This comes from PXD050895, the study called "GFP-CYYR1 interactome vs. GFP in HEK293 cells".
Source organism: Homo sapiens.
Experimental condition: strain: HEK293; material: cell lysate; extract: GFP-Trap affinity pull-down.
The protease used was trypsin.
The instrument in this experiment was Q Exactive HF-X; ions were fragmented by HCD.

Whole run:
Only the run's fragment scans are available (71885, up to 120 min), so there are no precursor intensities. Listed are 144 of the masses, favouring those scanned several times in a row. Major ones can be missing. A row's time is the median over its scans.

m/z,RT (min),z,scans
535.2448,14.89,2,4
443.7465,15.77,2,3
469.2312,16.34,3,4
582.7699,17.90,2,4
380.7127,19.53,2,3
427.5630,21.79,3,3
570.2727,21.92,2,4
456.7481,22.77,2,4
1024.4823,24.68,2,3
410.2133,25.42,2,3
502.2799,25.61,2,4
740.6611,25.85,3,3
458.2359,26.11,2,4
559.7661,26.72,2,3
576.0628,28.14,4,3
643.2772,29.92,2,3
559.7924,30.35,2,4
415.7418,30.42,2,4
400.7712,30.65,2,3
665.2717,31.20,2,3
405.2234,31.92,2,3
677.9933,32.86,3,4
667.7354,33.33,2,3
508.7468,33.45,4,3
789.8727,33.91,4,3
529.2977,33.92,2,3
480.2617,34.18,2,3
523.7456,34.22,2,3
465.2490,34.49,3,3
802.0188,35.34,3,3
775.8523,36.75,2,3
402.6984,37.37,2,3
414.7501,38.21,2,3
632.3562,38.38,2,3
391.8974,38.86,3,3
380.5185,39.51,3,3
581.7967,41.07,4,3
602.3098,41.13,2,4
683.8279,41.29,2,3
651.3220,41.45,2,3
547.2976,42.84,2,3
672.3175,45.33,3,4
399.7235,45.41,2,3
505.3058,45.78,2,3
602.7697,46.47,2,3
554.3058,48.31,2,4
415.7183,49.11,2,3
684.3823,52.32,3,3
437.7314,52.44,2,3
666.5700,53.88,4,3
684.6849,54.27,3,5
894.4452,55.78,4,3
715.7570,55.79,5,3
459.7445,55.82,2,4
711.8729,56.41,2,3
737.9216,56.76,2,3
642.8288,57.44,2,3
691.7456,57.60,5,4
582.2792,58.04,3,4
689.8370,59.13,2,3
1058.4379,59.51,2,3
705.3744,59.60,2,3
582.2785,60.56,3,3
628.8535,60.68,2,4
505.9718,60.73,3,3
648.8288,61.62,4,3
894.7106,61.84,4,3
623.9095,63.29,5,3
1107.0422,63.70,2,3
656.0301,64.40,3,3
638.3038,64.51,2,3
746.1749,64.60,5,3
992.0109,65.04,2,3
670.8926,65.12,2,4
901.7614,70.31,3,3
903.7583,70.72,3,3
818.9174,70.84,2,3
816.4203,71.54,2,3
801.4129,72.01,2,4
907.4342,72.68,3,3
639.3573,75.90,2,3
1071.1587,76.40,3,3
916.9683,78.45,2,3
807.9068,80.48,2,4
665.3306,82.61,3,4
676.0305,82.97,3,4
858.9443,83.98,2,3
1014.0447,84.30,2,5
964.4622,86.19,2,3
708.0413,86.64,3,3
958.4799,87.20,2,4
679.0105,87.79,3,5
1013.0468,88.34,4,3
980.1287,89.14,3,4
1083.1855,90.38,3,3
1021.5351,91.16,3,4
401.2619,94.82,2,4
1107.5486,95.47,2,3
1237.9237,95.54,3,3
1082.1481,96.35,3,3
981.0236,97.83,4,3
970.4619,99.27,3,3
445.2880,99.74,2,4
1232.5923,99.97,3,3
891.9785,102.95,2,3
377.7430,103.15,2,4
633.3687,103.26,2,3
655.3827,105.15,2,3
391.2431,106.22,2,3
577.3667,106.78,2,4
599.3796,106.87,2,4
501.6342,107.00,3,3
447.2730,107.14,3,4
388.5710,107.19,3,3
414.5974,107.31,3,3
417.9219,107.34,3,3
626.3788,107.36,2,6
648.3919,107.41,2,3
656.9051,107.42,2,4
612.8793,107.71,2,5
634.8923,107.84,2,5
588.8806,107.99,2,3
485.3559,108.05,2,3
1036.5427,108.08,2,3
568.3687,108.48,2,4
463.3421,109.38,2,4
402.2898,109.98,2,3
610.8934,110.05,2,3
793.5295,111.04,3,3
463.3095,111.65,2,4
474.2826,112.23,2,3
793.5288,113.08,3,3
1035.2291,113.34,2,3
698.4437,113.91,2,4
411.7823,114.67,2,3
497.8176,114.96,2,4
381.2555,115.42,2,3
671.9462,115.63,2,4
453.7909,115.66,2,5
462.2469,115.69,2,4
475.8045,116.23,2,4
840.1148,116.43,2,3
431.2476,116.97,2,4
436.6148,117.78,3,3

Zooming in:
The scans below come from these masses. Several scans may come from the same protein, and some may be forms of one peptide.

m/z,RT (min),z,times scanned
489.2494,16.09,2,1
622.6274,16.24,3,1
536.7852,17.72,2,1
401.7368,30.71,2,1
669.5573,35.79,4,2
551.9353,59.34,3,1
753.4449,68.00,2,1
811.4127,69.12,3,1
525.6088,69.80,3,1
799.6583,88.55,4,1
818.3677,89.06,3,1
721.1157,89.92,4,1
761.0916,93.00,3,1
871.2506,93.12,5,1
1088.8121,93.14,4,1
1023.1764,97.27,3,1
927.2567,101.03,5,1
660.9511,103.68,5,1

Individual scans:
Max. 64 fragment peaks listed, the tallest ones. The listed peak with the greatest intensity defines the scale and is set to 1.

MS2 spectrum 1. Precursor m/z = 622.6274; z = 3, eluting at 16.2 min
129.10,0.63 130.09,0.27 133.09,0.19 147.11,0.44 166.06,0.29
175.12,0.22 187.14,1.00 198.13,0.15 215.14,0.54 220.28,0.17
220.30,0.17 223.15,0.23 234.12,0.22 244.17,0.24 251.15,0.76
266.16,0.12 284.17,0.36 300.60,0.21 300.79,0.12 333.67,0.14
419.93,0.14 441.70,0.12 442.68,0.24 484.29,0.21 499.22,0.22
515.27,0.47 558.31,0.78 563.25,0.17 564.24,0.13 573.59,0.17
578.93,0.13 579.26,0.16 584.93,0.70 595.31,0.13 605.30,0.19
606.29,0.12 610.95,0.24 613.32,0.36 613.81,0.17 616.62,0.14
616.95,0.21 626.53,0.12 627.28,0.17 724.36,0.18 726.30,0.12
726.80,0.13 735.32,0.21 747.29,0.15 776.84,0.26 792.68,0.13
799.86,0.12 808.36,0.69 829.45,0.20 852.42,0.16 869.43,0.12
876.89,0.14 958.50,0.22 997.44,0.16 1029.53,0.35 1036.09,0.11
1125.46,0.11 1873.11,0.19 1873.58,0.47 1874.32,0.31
Annotation:
147.11	y1 +K
284.17	y2 +H
484.29	y4 +SL
613.32	y5 +E
808.36	y14^2
876.89	y15^2 +H
584.93	y15^3
251.15	b2 +LH
333.67	b6^2
441.70	b8^2 +ES
997.44	b9 +D
499.22	b9^2
563.25	b10^2 +Q
627.28	b11^2 +Q
735.32	b13^2 +ES
129.10	y1-18
130.09	y1-17
266.16	y2-18
595.31	y5-18
724.36	y6-17
852.42	y7-17
799.86	y14-17^2
726.30	b13-18^2
726.80	b13-17^2
223.15	a2
616.62	precursor-18^3
616.95	precursor-17^3
Putative peptide: LHGRSDESDQQESLHK
Match probability: 99%
From: Translation initiation factor eIF2B subunit beta (EIF2B2, P49770)

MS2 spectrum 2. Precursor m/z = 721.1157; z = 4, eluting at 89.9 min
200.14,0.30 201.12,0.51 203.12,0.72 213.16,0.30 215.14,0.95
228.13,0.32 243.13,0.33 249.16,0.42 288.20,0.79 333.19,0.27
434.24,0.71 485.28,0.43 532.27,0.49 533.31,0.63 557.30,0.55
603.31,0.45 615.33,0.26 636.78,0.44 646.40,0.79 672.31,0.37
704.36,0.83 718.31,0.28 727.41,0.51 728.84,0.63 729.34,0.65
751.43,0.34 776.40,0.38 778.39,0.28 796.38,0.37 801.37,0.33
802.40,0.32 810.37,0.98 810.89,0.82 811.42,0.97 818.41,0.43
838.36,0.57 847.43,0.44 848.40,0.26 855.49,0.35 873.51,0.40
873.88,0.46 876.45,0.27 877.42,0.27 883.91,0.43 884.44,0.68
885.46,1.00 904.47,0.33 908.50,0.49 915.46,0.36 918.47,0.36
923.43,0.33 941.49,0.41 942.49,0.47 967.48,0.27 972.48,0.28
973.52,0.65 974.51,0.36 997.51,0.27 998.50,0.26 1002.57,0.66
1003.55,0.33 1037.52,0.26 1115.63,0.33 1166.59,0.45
Annotation:
333.19	y2 +WK
434.24	y3 +T
533.31	y4 +V
646.40	y5 +L
873.51	y7 +NL
1002.57	y8 +E
1115.63	y9 +L
728.84	b13^2
810.37	b14^2 +Y
883.91	b15^2 +F
532.27	b10-17^2
801.37	b14-18^2
729.34	b13^2 isotope
Putative peptide: IAPTPHHTPQMMNYFLENLLVTWK
Match probability: 90%
From: 5-aminolevulinate synthase, non-specific, mitochondrial (ALAS1, P13196)

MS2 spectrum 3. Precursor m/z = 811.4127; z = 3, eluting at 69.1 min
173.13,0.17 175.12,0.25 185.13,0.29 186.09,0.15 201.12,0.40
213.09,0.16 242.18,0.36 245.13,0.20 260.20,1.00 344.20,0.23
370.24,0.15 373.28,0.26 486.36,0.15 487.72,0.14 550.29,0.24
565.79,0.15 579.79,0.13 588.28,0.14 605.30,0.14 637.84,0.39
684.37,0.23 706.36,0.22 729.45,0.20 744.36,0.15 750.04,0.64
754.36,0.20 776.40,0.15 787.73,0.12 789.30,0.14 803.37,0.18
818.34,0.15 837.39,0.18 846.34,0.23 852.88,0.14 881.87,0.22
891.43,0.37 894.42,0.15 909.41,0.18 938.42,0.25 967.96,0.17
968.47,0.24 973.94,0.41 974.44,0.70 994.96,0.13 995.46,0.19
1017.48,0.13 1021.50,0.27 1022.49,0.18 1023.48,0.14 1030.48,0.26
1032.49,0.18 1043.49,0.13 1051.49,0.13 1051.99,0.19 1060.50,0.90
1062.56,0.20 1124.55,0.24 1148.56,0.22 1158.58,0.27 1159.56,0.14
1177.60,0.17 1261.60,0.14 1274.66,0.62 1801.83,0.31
Annotation:
260.20	y2 +LK
373.28	y3 +I
486.36	y4 +L
729.45	y6 +NE
1177.60	y10
1274.66	y11 +P
637.84	y11^2
706.36	y12^2 +H
894.42	y15^2 +NFD
967.96	y16^2 +F
1060.50	y18^2 +GQ
1124.55	y19^2 +K
750.04	y19^3
787.73	y20^3 +L
185.13	b2 +AL
370.24	b4 +KG
1021.50	b9
1158.58	b10 +H
579.79	b10^2
909.41	b16^2
973.94	b17^2 +E
1030.48	b18^2 +L
242.18	y2-18
1023.48	y17-17^2
1051.49	y18-18^2
1051.99	y18-17^2
186.09	internal GQ
213.09	internal PD
968.47	y16^2 isotope
974.44	b17^2 isotope
Putative peptide: ALKGQFNFDHPDAFDNELILK
Match probability: 99%
From: Uridine-cytidine kinase 2 (UCK2, Q9BZX2)

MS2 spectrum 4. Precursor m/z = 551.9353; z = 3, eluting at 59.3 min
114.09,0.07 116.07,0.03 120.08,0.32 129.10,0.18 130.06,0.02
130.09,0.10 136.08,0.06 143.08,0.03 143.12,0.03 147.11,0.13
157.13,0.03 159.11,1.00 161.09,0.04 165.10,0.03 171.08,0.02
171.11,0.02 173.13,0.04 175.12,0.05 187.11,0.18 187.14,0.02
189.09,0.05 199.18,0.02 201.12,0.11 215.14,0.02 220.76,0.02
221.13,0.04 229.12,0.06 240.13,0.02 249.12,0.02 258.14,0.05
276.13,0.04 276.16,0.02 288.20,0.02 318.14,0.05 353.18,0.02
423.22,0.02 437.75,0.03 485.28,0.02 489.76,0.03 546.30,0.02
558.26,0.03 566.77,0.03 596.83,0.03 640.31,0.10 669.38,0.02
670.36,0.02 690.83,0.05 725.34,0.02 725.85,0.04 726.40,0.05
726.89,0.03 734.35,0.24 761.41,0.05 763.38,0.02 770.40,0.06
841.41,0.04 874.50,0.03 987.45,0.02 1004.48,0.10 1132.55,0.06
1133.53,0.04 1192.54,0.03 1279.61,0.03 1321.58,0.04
Annotation:
147.11	y1 +K
276.16	y2 +E
423.22	y3 +F
726.40	y5 +RF
841.41	y6 +D
1004.48	y7 +Y
1132.55	y8 +Q
566.77	y8^2
1279.61	y9 +F
640.31	y9^2
690.83	y10^2 +T
734.35	y11^2 +S
187.11	b2 +SV
129.10	y1-18
130.09	y1-17
258.14	y2-18
987.45	y7-17
558.26	y8-17^2
725.34	y11-18^2
159.11	a2
161.09	internal ST-28
171.08	internal ST-18
189.09	internal ST
221.13	internal TF-28
249.12	internal TF
276.13	internal FQ
120.08	imm. F
136.08	imm. Y
725.85	y11-18^2 isotope
Putative peptide: SVSTFQYDRFFEK
Match probability: 99%
From: 5-aminolevulinate synthase, non-specific, mitochondrial (ALAS1, P13196)

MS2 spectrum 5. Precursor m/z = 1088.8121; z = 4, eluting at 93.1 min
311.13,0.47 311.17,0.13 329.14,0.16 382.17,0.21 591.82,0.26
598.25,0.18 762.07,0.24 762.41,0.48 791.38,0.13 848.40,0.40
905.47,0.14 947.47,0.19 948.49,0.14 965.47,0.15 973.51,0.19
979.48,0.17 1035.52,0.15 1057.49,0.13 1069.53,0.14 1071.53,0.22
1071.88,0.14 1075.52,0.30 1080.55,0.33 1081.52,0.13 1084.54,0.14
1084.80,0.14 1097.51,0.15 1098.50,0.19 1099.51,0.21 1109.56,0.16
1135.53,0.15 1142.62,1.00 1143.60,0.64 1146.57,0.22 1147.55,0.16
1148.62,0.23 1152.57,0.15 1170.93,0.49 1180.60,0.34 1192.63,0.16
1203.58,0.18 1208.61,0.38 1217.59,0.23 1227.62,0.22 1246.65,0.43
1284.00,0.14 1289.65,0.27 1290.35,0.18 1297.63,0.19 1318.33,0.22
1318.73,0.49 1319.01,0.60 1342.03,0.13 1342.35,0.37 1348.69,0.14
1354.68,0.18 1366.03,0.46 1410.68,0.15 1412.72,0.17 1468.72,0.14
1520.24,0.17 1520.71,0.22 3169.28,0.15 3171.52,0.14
Annotation:
591.82	y10^2
1297.63	y11 +D
762.41	y13^2 +LL
973.51	y17^2
1142.62	y20^2 +PQL
762.07	y20^3
1071.53	y28^3
1170.93	y31^3 +GQL
1208.61	y32^3 +I
1318.33	y35^3 +SEL
1342.03	y36^3 +A
329.14	b3 +EQA
1147.55	b21^2
311.13	b3-18
382.17	b4-18
598.25	b6-18
1084.54	precursor-17^4
1084.80	precursor-17^4 isotope
Putative peptide: EQAASELIGQLYDHITEAVPQLHGEVLLDDRTHLTIGNR
Match probability: 60%
From: Probable proline--tRNA ligase, mitochondrial (PARS2, Q7L3T8), if the peptide is right

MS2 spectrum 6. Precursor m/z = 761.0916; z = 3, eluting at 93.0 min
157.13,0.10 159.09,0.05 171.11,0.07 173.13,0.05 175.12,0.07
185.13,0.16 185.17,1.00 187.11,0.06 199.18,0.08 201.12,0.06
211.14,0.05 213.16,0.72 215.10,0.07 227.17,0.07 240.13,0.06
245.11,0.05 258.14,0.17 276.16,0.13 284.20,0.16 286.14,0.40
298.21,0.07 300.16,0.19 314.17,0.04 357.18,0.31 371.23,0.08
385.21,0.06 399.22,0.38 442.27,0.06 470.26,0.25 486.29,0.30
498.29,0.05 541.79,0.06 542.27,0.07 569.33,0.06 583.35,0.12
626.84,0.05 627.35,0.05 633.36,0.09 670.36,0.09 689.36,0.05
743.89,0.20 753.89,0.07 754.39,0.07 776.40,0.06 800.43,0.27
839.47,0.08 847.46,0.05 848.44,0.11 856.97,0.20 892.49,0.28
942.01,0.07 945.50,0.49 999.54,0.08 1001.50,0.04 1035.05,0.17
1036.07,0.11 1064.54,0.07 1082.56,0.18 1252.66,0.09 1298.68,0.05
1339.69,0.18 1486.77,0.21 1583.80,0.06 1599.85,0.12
Annotation:
276.16	y2 +EK
486.29	y4 +PI
633.36	y5 +F
848.44	y7 +TN
945.50	y8 +P
1082.56	y9 +H
541.79	y9^2
1252.66	y11 +GL
626.84	y11^2
1339.69	y12 +S
670.36	y12^2
1486.77	y13 +F
743.89	y13^2
1599.85	y14 +I
800.43	y14^2
856.97	y15^2 +I
892.49	y16^2 +A
999.54	y18^2 +DV
1035.05	y19^2 +A
213.16	b2 +VL
284.20	b3 +A
399.22	b4 +D
498.29	b5 +V
569.33	b6 +A
258.14	y2-18
371.23	y3-18
185.17	a2
157.13	internal LA-28
171.11	internal VA
185.13	internal LA
187.11	internal DV-28
199.18	internal II-28
211.14	internal PI
215.10	internal DV
227.17	internal II
286.14	internal ADV
298.21	internal AII
300.16	internal LAD
357.18	internal ADVA
Putative peptide: VLADVAIIFSGLHPTNFPIEK
Match probability: 99%
From: RNA polymerase II subunit A C-terminal domain phosphatase (CTDP1, Q9Y5B0)

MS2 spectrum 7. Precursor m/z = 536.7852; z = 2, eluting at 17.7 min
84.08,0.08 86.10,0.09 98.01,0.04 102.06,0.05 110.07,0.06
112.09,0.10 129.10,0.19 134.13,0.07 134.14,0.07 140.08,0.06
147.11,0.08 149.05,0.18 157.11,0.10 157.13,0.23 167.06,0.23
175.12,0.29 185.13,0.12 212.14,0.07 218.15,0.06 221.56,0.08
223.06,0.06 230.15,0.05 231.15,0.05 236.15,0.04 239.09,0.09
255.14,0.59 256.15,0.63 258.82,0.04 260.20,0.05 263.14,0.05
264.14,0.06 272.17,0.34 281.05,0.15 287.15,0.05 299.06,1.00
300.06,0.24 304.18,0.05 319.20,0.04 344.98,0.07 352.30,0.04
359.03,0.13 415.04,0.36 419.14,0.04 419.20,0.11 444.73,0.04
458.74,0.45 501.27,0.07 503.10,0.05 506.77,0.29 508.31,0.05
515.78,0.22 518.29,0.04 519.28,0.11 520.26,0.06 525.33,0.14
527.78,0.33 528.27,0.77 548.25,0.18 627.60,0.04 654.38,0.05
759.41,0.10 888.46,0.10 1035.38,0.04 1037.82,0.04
Annotation:
175.12	y1 +R
272.17	y2 +P
525.33	y4 +PR
654.38	y5 +E
304.18	b2 +FR
419.20	b3 +D
548.25	b4 +E
157.11	y1-18
255.14	y2-17
508.31	y4-17
287.15	b2-17
527.78	precursor-18^2
528.27	precursor-17^2
102.06	imm. E
112.09	imm. R-17
Putative peptide: FRDEPRPR
Match probability: 99%
From: Probable proline--tRNA ligase, mitochondrial (PARS2, Q7L3T8)

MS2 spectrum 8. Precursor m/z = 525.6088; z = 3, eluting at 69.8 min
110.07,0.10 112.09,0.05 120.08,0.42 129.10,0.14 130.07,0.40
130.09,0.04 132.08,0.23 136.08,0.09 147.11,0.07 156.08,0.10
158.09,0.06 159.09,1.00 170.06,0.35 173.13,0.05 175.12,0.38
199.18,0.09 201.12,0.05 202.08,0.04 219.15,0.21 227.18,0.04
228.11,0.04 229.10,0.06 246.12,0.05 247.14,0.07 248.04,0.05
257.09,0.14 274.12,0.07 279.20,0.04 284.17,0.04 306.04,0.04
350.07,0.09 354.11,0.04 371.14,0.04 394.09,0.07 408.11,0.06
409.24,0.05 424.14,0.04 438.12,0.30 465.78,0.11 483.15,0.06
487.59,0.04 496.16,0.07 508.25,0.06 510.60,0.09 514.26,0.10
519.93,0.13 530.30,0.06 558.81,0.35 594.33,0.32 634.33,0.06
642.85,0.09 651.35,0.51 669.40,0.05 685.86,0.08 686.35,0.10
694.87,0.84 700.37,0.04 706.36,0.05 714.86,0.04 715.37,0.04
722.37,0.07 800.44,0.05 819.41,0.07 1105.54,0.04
Annotation:
175.12	y1 +R
279.20	y4^2 +LIR
409.24	y6^2 +ME
465.78	y7^2 +L
530.30	y8^2 +E
558.81	y9^2 +G
594.33	y10^2 +A
651.35	y11^2 +N
694.87	y12^2 +S
274.12	b2 +WS
158.09	y1-17
669.40	y5-17
800.44	y6-17
642.85	y11-17^2
685.86	y12-18^2
686.35	y12-17^2
371.14	b3-17
246.12	a2
519.93	precursor-17^3
199.18	internal LI-28
202.08	internal SN
227.18	internal LI
112.09	imm. R-17
159.09	imm. W
Putative peptide: WSNAGELMELIRR
Match probability: 99%
From: Translation initiation factor eIF2B subunit beta (EIF2B2, P49770)

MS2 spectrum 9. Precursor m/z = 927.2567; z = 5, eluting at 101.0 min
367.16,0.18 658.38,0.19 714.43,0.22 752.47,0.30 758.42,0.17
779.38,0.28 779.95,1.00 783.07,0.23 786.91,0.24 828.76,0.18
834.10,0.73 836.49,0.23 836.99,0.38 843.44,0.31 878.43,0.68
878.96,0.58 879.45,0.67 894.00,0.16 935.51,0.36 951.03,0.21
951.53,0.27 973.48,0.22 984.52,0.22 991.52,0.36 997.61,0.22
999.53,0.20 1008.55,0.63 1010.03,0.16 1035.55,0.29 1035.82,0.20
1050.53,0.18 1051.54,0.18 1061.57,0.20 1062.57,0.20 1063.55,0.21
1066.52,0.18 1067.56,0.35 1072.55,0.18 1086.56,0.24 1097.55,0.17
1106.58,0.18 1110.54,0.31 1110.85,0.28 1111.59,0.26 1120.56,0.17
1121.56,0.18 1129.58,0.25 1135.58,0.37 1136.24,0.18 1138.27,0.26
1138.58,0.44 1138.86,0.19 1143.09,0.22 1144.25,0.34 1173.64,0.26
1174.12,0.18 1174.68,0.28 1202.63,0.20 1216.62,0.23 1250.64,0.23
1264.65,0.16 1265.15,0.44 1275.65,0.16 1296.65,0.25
Annotation: none made
Putative peptide: not identified

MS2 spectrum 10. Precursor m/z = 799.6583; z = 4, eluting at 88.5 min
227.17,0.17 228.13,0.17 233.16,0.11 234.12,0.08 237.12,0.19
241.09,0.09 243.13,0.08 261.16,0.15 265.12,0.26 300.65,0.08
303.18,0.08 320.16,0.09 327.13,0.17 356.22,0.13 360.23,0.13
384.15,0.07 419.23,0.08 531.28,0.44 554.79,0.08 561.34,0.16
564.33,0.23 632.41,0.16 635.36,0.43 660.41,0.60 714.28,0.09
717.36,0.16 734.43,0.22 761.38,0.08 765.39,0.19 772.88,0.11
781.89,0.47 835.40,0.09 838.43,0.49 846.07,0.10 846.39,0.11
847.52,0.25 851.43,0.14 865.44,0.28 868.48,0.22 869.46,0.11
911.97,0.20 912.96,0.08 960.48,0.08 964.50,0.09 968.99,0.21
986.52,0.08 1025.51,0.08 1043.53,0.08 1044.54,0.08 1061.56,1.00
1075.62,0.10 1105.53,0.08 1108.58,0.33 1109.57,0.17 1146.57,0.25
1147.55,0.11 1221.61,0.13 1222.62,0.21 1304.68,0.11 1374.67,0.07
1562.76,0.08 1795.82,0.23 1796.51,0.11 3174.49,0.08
Annotation:
360.23	y3 +GRK
564.33	y5 +GF
635.36	y6 +A
734.43	y7 +V
847.52	y8 +L
1075.62	y10 +EV
1304.68	y12 +ND
717.36	y13^2 +E
1562.76	y14 +E
781.89	y14^2
838.43	y15^2 +I
911.97	y16^2 +F
968.99	y17^2 +N
1105.53	y20^2 +GCL
846.07	y23^3 +PND
561.34	b5
660.41	b6 +V
986.52	b9 +PND
1146.57	b11 +GC
772.88	y14-18^2
960.48	y17-17^2
1222.62	b22-18^2
632.41	a6
228.13	internal LN
243.13	internal IE
320.16	internal TAF
327.13	internal PND
384.15	internal PNDG
419.23	internal TAFV
Putative peptide: KITAFVPNDGCLNFIEENDEVLVAGFGRK
Match probability: 99%
From: Small ribosomal subunit protein uS12 (RPS23, P62266)
Probable co-eluting peptide: LIEIGENVLNGSVPVSQFEINK/3 at m/z 800.43, with b2 227.17, y2 261.16, b3 356.22, y7 865.44, b8 868.48, y8 964.50, y9 1061.56

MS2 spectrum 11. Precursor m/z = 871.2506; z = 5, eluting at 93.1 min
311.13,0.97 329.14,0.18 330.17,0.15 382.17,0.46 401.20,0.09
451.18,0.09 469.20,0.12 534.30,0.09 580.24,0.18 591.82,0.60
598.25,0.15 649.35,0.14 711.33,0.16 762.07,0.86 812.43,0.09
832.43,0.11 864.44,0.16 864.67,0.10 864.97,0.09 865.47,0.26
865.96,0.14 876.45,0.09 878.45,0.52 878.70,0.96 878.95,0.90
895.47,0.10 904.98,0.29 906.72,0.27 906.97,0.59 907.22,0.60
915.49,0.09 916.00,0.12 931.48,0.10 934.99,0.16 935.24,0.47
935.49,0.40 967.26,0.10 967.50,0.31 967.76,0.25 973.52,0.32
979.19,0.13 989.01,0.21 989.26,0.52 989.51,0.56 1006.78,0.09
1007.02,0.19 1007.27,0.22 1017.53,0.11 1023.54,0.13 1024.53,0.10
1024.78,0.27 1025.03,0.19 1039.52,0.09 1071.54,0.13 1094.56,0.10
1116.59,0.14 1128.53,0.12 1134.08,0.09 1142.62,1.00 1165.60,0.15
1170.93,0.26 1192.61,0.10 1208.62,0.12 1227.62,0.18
Annotation:
534.30	y9^2
591.82	y10^2 +D
649.35	y11^2 +D
904.98	y16^2
973.52	y17^2 +H
1142.62	y20^2 +PQL
762.07	y20^3
895.47	y24^3
1071.54	y28^3
1170.93	y31^3 +GQL
1208.62	y32^3 +I
329.14	b3 +EQA
1165.60	y10-17
1134.08	y20-17^2
311.13	b3-18
382.17	b4-18
469.20	b5-18
598.25	b6-18
711.33	b7-18
876.45	b16-18^2
330.17	internal SEL
401.20	internal ASEL
Putative peptide: EQAASELIGQLYDHITEAVPQLHGEVLLDDRTHLTIGNR
Match probability: 90%
From: Probable proline--tRNA ligase, mitochondrial (PARS2, Q7L3T8)

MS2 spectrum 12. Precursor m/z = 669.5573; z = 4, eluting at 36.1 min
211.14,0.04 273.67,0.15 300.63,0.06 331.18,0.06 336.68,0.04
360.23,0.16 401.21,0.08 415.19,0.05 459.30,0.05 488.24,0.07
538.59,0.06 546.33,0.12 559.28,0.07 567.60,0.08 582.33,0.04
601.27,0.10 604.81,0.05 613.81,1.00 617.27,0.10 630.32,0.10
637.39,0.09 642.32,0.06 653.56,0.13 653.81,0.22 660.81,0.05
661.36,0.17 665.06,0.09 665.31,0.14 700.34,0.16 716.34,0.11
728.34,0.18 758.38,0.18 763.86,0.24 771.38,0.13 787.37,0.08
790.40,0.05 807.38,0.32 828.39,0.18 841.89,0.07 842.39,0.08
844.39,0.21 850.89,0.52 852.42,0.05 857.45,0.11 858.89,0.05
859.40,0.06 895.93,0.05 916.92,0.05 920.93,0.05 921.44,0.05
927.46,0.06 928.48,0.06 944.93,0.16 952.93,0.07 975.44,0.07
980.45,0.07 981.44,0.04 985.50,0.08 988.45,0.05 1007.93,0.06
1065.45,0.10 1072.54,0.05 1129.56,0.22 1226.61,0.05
Annotation: none made
Putative peptide: not identified

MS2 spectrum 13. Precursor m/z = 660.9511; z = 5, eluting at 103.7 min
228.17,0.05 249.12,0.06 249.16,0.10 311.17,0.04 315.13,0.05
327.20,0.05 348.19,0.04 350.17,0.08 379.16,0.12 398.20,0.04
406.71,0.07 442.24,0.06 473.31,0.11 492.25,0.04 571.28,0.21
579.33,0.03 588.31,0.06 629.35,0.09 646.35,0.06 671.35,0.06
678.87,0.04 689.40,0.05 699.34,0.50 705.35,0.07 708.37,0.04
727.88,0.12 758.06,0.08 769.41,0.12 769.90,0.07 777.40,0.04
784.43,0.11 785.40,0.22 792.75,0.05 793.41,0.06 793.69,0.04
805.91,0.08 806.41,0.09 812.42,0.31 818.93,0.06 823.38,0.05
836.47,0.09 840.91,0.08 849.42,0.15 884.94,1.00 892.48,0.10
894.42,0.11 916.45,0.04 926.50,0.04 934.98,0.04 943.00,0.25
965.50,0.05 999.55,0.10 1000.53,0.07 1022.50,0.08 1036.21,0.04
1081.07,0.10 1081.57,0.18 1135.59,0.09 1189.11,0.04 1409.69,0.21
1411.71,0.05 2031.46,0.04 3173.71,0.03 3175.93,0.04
Annotation:
473.31	y4
689.40	y6 +CL
836.47	y7 +F
965.50	y8 +E
1409.69	y12
705.35	y12^2
769.41	y13^2 +K
818.93	y14^2 +V
892.48	y15^2 +F
943.00	y16^2 +T
999.55	y17^2 +I
1081.07	y18^2 +Y
792.75	y20^3 +SQ
442.24	b4
571.28	b5 +E
699.34	b6 +Q
350.17	b6^2
812.42	b7 +I
406.71	b7^2
398.20	b7-17^2
671.35	a6
784.43	a7
327.20	internal PTK
379.16	internal SQY
492.25	internal LSQY
1081.57	y18^2 isotope
Putative peptide: GRDLEQILSQYITFVKPAFEEFCLPTKK
Match probability: 99%
From: Uridine-cytidine kinase 2 (UCK2, Q9BZX2)

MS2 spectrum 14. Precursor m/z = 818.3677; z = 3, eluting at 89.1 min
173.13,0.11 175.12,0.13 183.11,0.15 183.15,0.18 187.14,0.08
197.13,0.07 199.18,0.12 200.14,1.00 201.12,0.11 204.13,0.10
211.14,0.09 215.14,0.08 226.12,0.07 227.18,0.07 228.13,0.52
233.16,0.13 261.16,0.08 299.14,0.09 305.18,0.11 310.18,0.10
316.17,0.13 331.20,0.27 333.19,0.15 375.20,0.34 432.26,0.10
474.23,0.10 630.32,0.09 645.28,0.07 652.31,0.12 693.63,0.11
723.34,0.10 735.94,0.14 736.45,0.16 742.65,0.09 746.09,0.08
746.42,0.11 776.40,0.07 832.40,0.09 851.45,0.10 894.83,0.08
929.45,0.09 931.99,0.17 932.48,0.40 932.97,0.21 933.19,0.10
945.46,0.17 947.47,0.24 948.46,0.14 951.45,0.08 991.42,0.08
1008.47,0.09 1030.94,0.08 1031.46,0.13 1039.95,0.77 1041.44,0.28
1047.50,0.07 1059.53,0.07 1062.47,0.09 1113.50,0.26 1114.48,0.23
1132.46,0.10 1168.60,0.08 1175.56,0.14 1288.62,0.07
Annotation:
333.19	y2 +WK
432.26	y3 +V
947.47	y7
474.23	y7^2
1062.47	y8 +D
1175.56	y9 +I
991.42	y17^2
1039.95	y18^2 +P
693.63	y18^3
1113.50	y19^2 +F
228.13	b2 +NL
375.20	b3 +F
316.17	y2-17
929.45	y7-18
1030.94	y18-18^2
200.14	a2
199.18	internal II-28
227.18	internal II
233.16	internal LF-28
261.16	internal LF
Putative peptide: NLFPCGD[Dehydrated]SM[Oxidation]VCIIDDREDVWK
Match probability: 20%
Runners-up: NLFPCGDS[Dehydrated]M[Oxidation]VCIIDDREDVWK (prob. 15%)
Positional isomers that this scan does not fully resolve.
From: RNA polymerase II subunit A C-terminal domain phosphatase (CTDP1, Q9Y5B0), if the peptide is right

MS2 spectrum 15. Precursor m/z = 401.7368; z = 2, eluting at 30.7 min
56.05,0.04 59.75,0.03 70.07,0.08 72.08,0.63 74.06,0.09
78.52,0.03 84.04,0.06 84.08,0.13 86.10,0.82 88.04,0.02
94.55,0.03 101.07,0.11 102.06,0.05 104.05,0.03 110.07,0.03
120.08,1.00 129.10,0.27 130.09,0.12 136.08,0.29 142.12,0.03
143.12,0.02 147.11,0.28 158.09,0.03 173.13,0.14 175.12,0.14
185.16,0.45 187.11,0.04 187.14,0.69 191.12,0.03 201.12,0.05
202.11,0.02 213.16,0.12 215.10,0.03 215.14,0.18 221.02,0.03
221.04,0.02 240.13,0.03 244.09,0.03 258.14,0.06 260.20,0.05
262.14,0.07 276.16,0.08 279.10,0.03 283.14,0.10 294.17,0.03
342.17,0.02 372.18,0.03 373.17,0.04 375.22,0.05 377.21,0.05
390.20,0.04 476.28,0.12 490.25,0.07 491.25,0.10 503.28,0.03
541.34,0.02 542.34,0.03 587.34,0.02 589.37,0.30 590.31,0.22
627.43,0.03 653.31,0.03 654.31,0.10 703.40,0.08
Annotation:
147.11	y1 +K
262.14	y2 +D
390.20	y3 +Q
503.28	y4 +L
590.31	y5 +S
703.40	y6 +L
213.16	b2 +VL
541.34	b5 +SLQ
129.10	y1-18
130.09	y1-17
372.18	y3-18
373.17	y3-17
185.16	a2
72.08	imm. V
84.04	imm. Q-17
84.08	imm. K-17
86.10	imm. L/I
88.04	imm. D
101.07	imm. Q
Putative peptide: VLSLQDK
Match probability: 99%
From: Probable proline--tRNA ligase, mitochondrial (PARS2, Q7L3T8) (or a close relative)

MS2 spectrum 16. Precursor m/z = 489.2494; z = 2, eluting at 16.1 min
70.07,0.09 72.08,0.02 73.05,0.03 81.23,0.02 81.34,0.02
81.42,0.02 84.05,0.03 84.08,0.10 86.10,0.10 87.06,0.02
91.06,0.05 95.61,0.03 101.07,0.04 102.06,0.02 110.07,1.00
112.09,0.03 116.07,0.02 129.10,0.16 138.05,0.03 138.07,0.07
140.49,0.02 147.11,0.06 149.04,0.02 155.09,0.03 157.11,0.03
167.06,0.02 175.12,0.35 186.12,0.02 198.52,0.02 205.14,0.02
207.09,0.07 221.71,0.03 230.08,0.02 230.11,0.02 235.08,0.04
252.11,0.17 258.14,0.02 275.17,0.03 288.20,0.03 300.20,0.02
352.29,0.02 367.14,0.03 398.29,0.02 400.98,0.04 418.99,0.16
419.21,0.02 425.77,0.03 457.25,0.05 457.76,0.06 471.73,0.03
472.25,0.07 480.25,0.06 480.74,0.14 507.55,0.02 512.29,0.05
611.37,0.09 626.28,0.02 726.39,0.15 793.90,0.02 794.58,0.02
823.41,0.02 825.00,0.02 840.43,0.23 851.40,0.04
Annotation:
175.12	y1 +R
288.20	y2 +L
512.29	y4 +SH
611.37	y5 +V
726.39	y6 +D
840.43	y7 +N
252.11	b2 +HN
367.14	b3 +D
157.11	y1-18
235.08	b2-17
480.25	precursor-18^2
480.74	precursor-17^2
230.08	internal ND
72.08	imm. V
86.10	imm. L/I
87.06	imm. N
110.07	imm. H
112.09	imm. R-17
Putative peptide: HNDVSHLR
Match probability: 99%
From: 5-aminolevulinate synthase, non-specific, mitochondrial (ALAS1, P13196)

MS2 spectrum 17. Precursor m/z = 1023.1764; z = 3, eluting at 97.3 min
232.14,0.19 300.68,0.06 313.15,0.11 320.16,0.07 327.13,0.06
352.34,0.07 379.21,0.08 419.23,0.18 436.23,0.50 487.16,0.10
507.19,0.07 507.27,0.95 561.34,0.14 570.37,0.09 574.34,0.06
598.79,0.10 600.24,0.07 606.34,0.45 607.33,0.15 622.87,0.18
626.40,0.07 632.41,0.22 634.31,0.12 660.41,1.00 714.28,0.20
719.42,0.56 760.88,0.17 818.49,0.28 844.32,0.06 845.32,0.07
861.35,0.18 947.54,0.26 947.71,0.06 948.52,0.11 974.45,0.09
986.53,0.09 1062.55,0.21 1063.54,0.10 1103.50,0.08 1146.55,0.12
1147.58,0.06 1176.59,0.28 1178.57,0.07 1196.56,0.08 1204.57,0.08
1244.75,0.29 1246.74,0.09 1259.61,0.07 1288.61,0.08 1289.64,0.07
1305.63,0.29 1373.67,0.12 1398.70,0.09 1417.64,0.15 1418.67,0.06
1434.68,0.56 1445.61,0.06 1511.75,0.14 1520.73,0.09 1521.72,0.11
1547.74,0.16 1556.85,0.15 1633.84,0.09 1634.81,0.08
Against scan 10, this peptide measures about 128.10 Da lighter. Shared peaks include that scan's b5, b6, b9 and b11. Shifted by that mass: scan 10's y3 to 232.14 (y2 here), y5 to 436.23 (y4 here), y6 to 507.27 (y5 here), y7 to 606.34 (y6 here), y8 to 719.42 (y7 here).
Annotation:
232.14	y2 +GR
379.21	y3 +F
436.23	y4 +G
507.27	y5 +A
606.34	y6 +V
719.42	y7 +L
818.49	y8 +V
947.54	y9 +E
1062.55	y10 +D
1176.59	y11 +N
1305.63	y12 +E
1434.68	y13 +E
1547.74	y14 +I
1204.57	y22^2
561.34	b5
660.41	b6 +V
986.53	b9 +PND
1146.55	b11 +GC
1373.67	b13 +LN
1520.73	b14 +F
760.88	b14^2
1633.84	b15 +I
1418.67	b26^2
1288.61	y12-17
1417.64	y13-17
632.41	a6
320.16	internal TAF
327.13	internal PND
419.23	internal TAFV
487.16	internal PNDGC
600.24	internal PNDGCL
Putative peptide: KITAFVPNDGCLNFIEENDEVLVAGFGR
Match probability: 99%
From: Small ribosomal subunit protein uS12 (RPS23, P62266)

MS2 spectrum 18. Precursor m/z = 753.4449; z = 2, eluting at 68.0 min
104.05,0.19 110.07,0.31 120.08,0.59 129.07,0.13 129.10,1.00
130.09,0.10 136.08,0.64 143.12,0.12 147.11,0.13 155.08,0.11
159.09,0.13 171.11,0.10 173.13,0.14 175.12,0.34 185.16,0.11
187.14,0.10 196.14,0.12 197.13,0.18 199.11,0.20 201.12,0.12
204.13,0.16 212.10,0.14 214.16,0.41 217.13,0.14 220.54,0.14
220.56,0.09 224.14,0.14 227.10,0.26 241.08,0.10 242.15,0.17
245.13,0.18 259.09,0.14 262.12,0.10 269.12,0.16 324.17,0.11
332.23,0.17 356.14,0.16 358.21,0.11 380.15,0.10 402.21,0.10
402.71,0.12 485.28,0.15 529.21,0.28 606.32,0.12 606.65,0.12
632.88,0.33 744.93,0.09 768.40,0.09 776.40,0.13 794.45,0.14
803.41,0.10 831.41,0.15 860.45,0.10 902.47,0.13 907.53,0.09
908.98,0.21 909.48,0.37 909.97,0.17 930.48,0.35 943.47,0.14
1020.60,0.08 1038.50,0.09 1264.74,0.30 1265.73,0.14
Annotation:
147.11	y1 +K
794.45	y6
907.53	y7 +L
1020.60	y8 +L
1264.74	y10 +PF
632.88	y10^2
242.15	b2 +QL
129.10	y1-18
130.09	y1-17
224.14	b2-18
214.16	a2
744.93	precursor-17^2
358.21	internal LPF
485.28	internal QVTR
120.08	imm. F
136.08	imm. Y
Putative peptide: QLPFLLYQVTRK
Match probability: 90%
From: Probable proline--tRNA ligase, mitochondrial (PARS2, Q7L3T8)

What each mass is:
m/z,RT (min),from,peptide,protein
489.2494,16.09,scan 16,HNDVSHLR,ALAS1
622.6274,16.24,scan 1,LHGRSDESDQQESLHK,EIF2B2
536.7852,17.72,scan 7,FRDEPRPR,PARS2
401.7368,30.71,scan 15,VLSLQDK,PARS2 (or a close relative)
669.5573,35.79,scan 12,unknown,-
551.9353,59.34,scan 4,SVSTFQYDRFFEK,ALAS1
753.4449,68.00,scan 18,QLPFLLYQVTRK,PARS2
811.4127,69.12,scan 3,ALKGQFNFDHPDAFDNELILK,UCK2
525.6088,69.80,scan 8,WSNAGELMELIRR,EIF2B2
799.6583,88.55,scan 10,KITAFVPNDGCLNFIEENDEVLVAGFGRK,RPS23
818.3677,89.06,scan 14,NLFPCGD[Dehydrated]SM[Oxidation]VCIIDDREDVWK (only a guess),"CTDP1, if the peptide is right"
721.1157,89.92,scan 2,IAPTPHHTPQMMNYFLENLLVTWK,ALAS1
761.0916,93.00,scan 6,VLADVAIIFSGLHPTNFPIEK,CTDP1
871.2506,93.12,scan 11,EQAASELIGQLYDHITEAVPQLHGEVLLDDRTHLTIGNR,PARS2
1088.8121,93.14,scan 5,EQAASELIGQLYDHITEAVPQLHGEVLLDDRTHLTIGNR (uncertain),"PARS2, if the peptide is right"
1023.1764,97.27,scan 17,KITAFVPNDGCLNFIEENDEVLVAGFGR,RPS23
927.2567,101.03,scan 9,unknown,-
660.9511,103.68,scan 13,GRDLEQILSQYITFVKPAFEEFCLPTKK,UCK2

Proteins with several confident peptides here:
- Scans 1 and 8: 2 peptides of Translation initiation factor eIF2B subunit beta (EIF2B2, P49770). These scans cover residues 51-63 and 96-111 of its 351 residues.
- Scans 2, 4 and 16: 3 peptides of 5-aminolevulinate synthase, non-specific, mitochondrial (ALAS1, P13196). These scans cover residues 193-205, 358-365 and 572-595 of its 640 residues.
- Scans 3 and 13: 2 peptides of Uridine-cytidine kinase 2 (UCK2, Q9BZX2). These scans cover residues 76-96 and 175-202 of its 261 residues.
- Scans 7, 11, 15 and 18: 4 peptides of Probable proline--tRNA ligase, mitochondrial (PARS2, Q7L3T8). These scans cover residues 56-62, 176-195 and 383-421 of its 475 residues. 1 of the peptides could also come from a close relative. Scan 5 may belong here too.
- Scans 10 and 17: 2 peptides of Small ribosomal subunit protein uS12 (RPS23, P62266). These scans cover residues 80-108 of its 143 residues.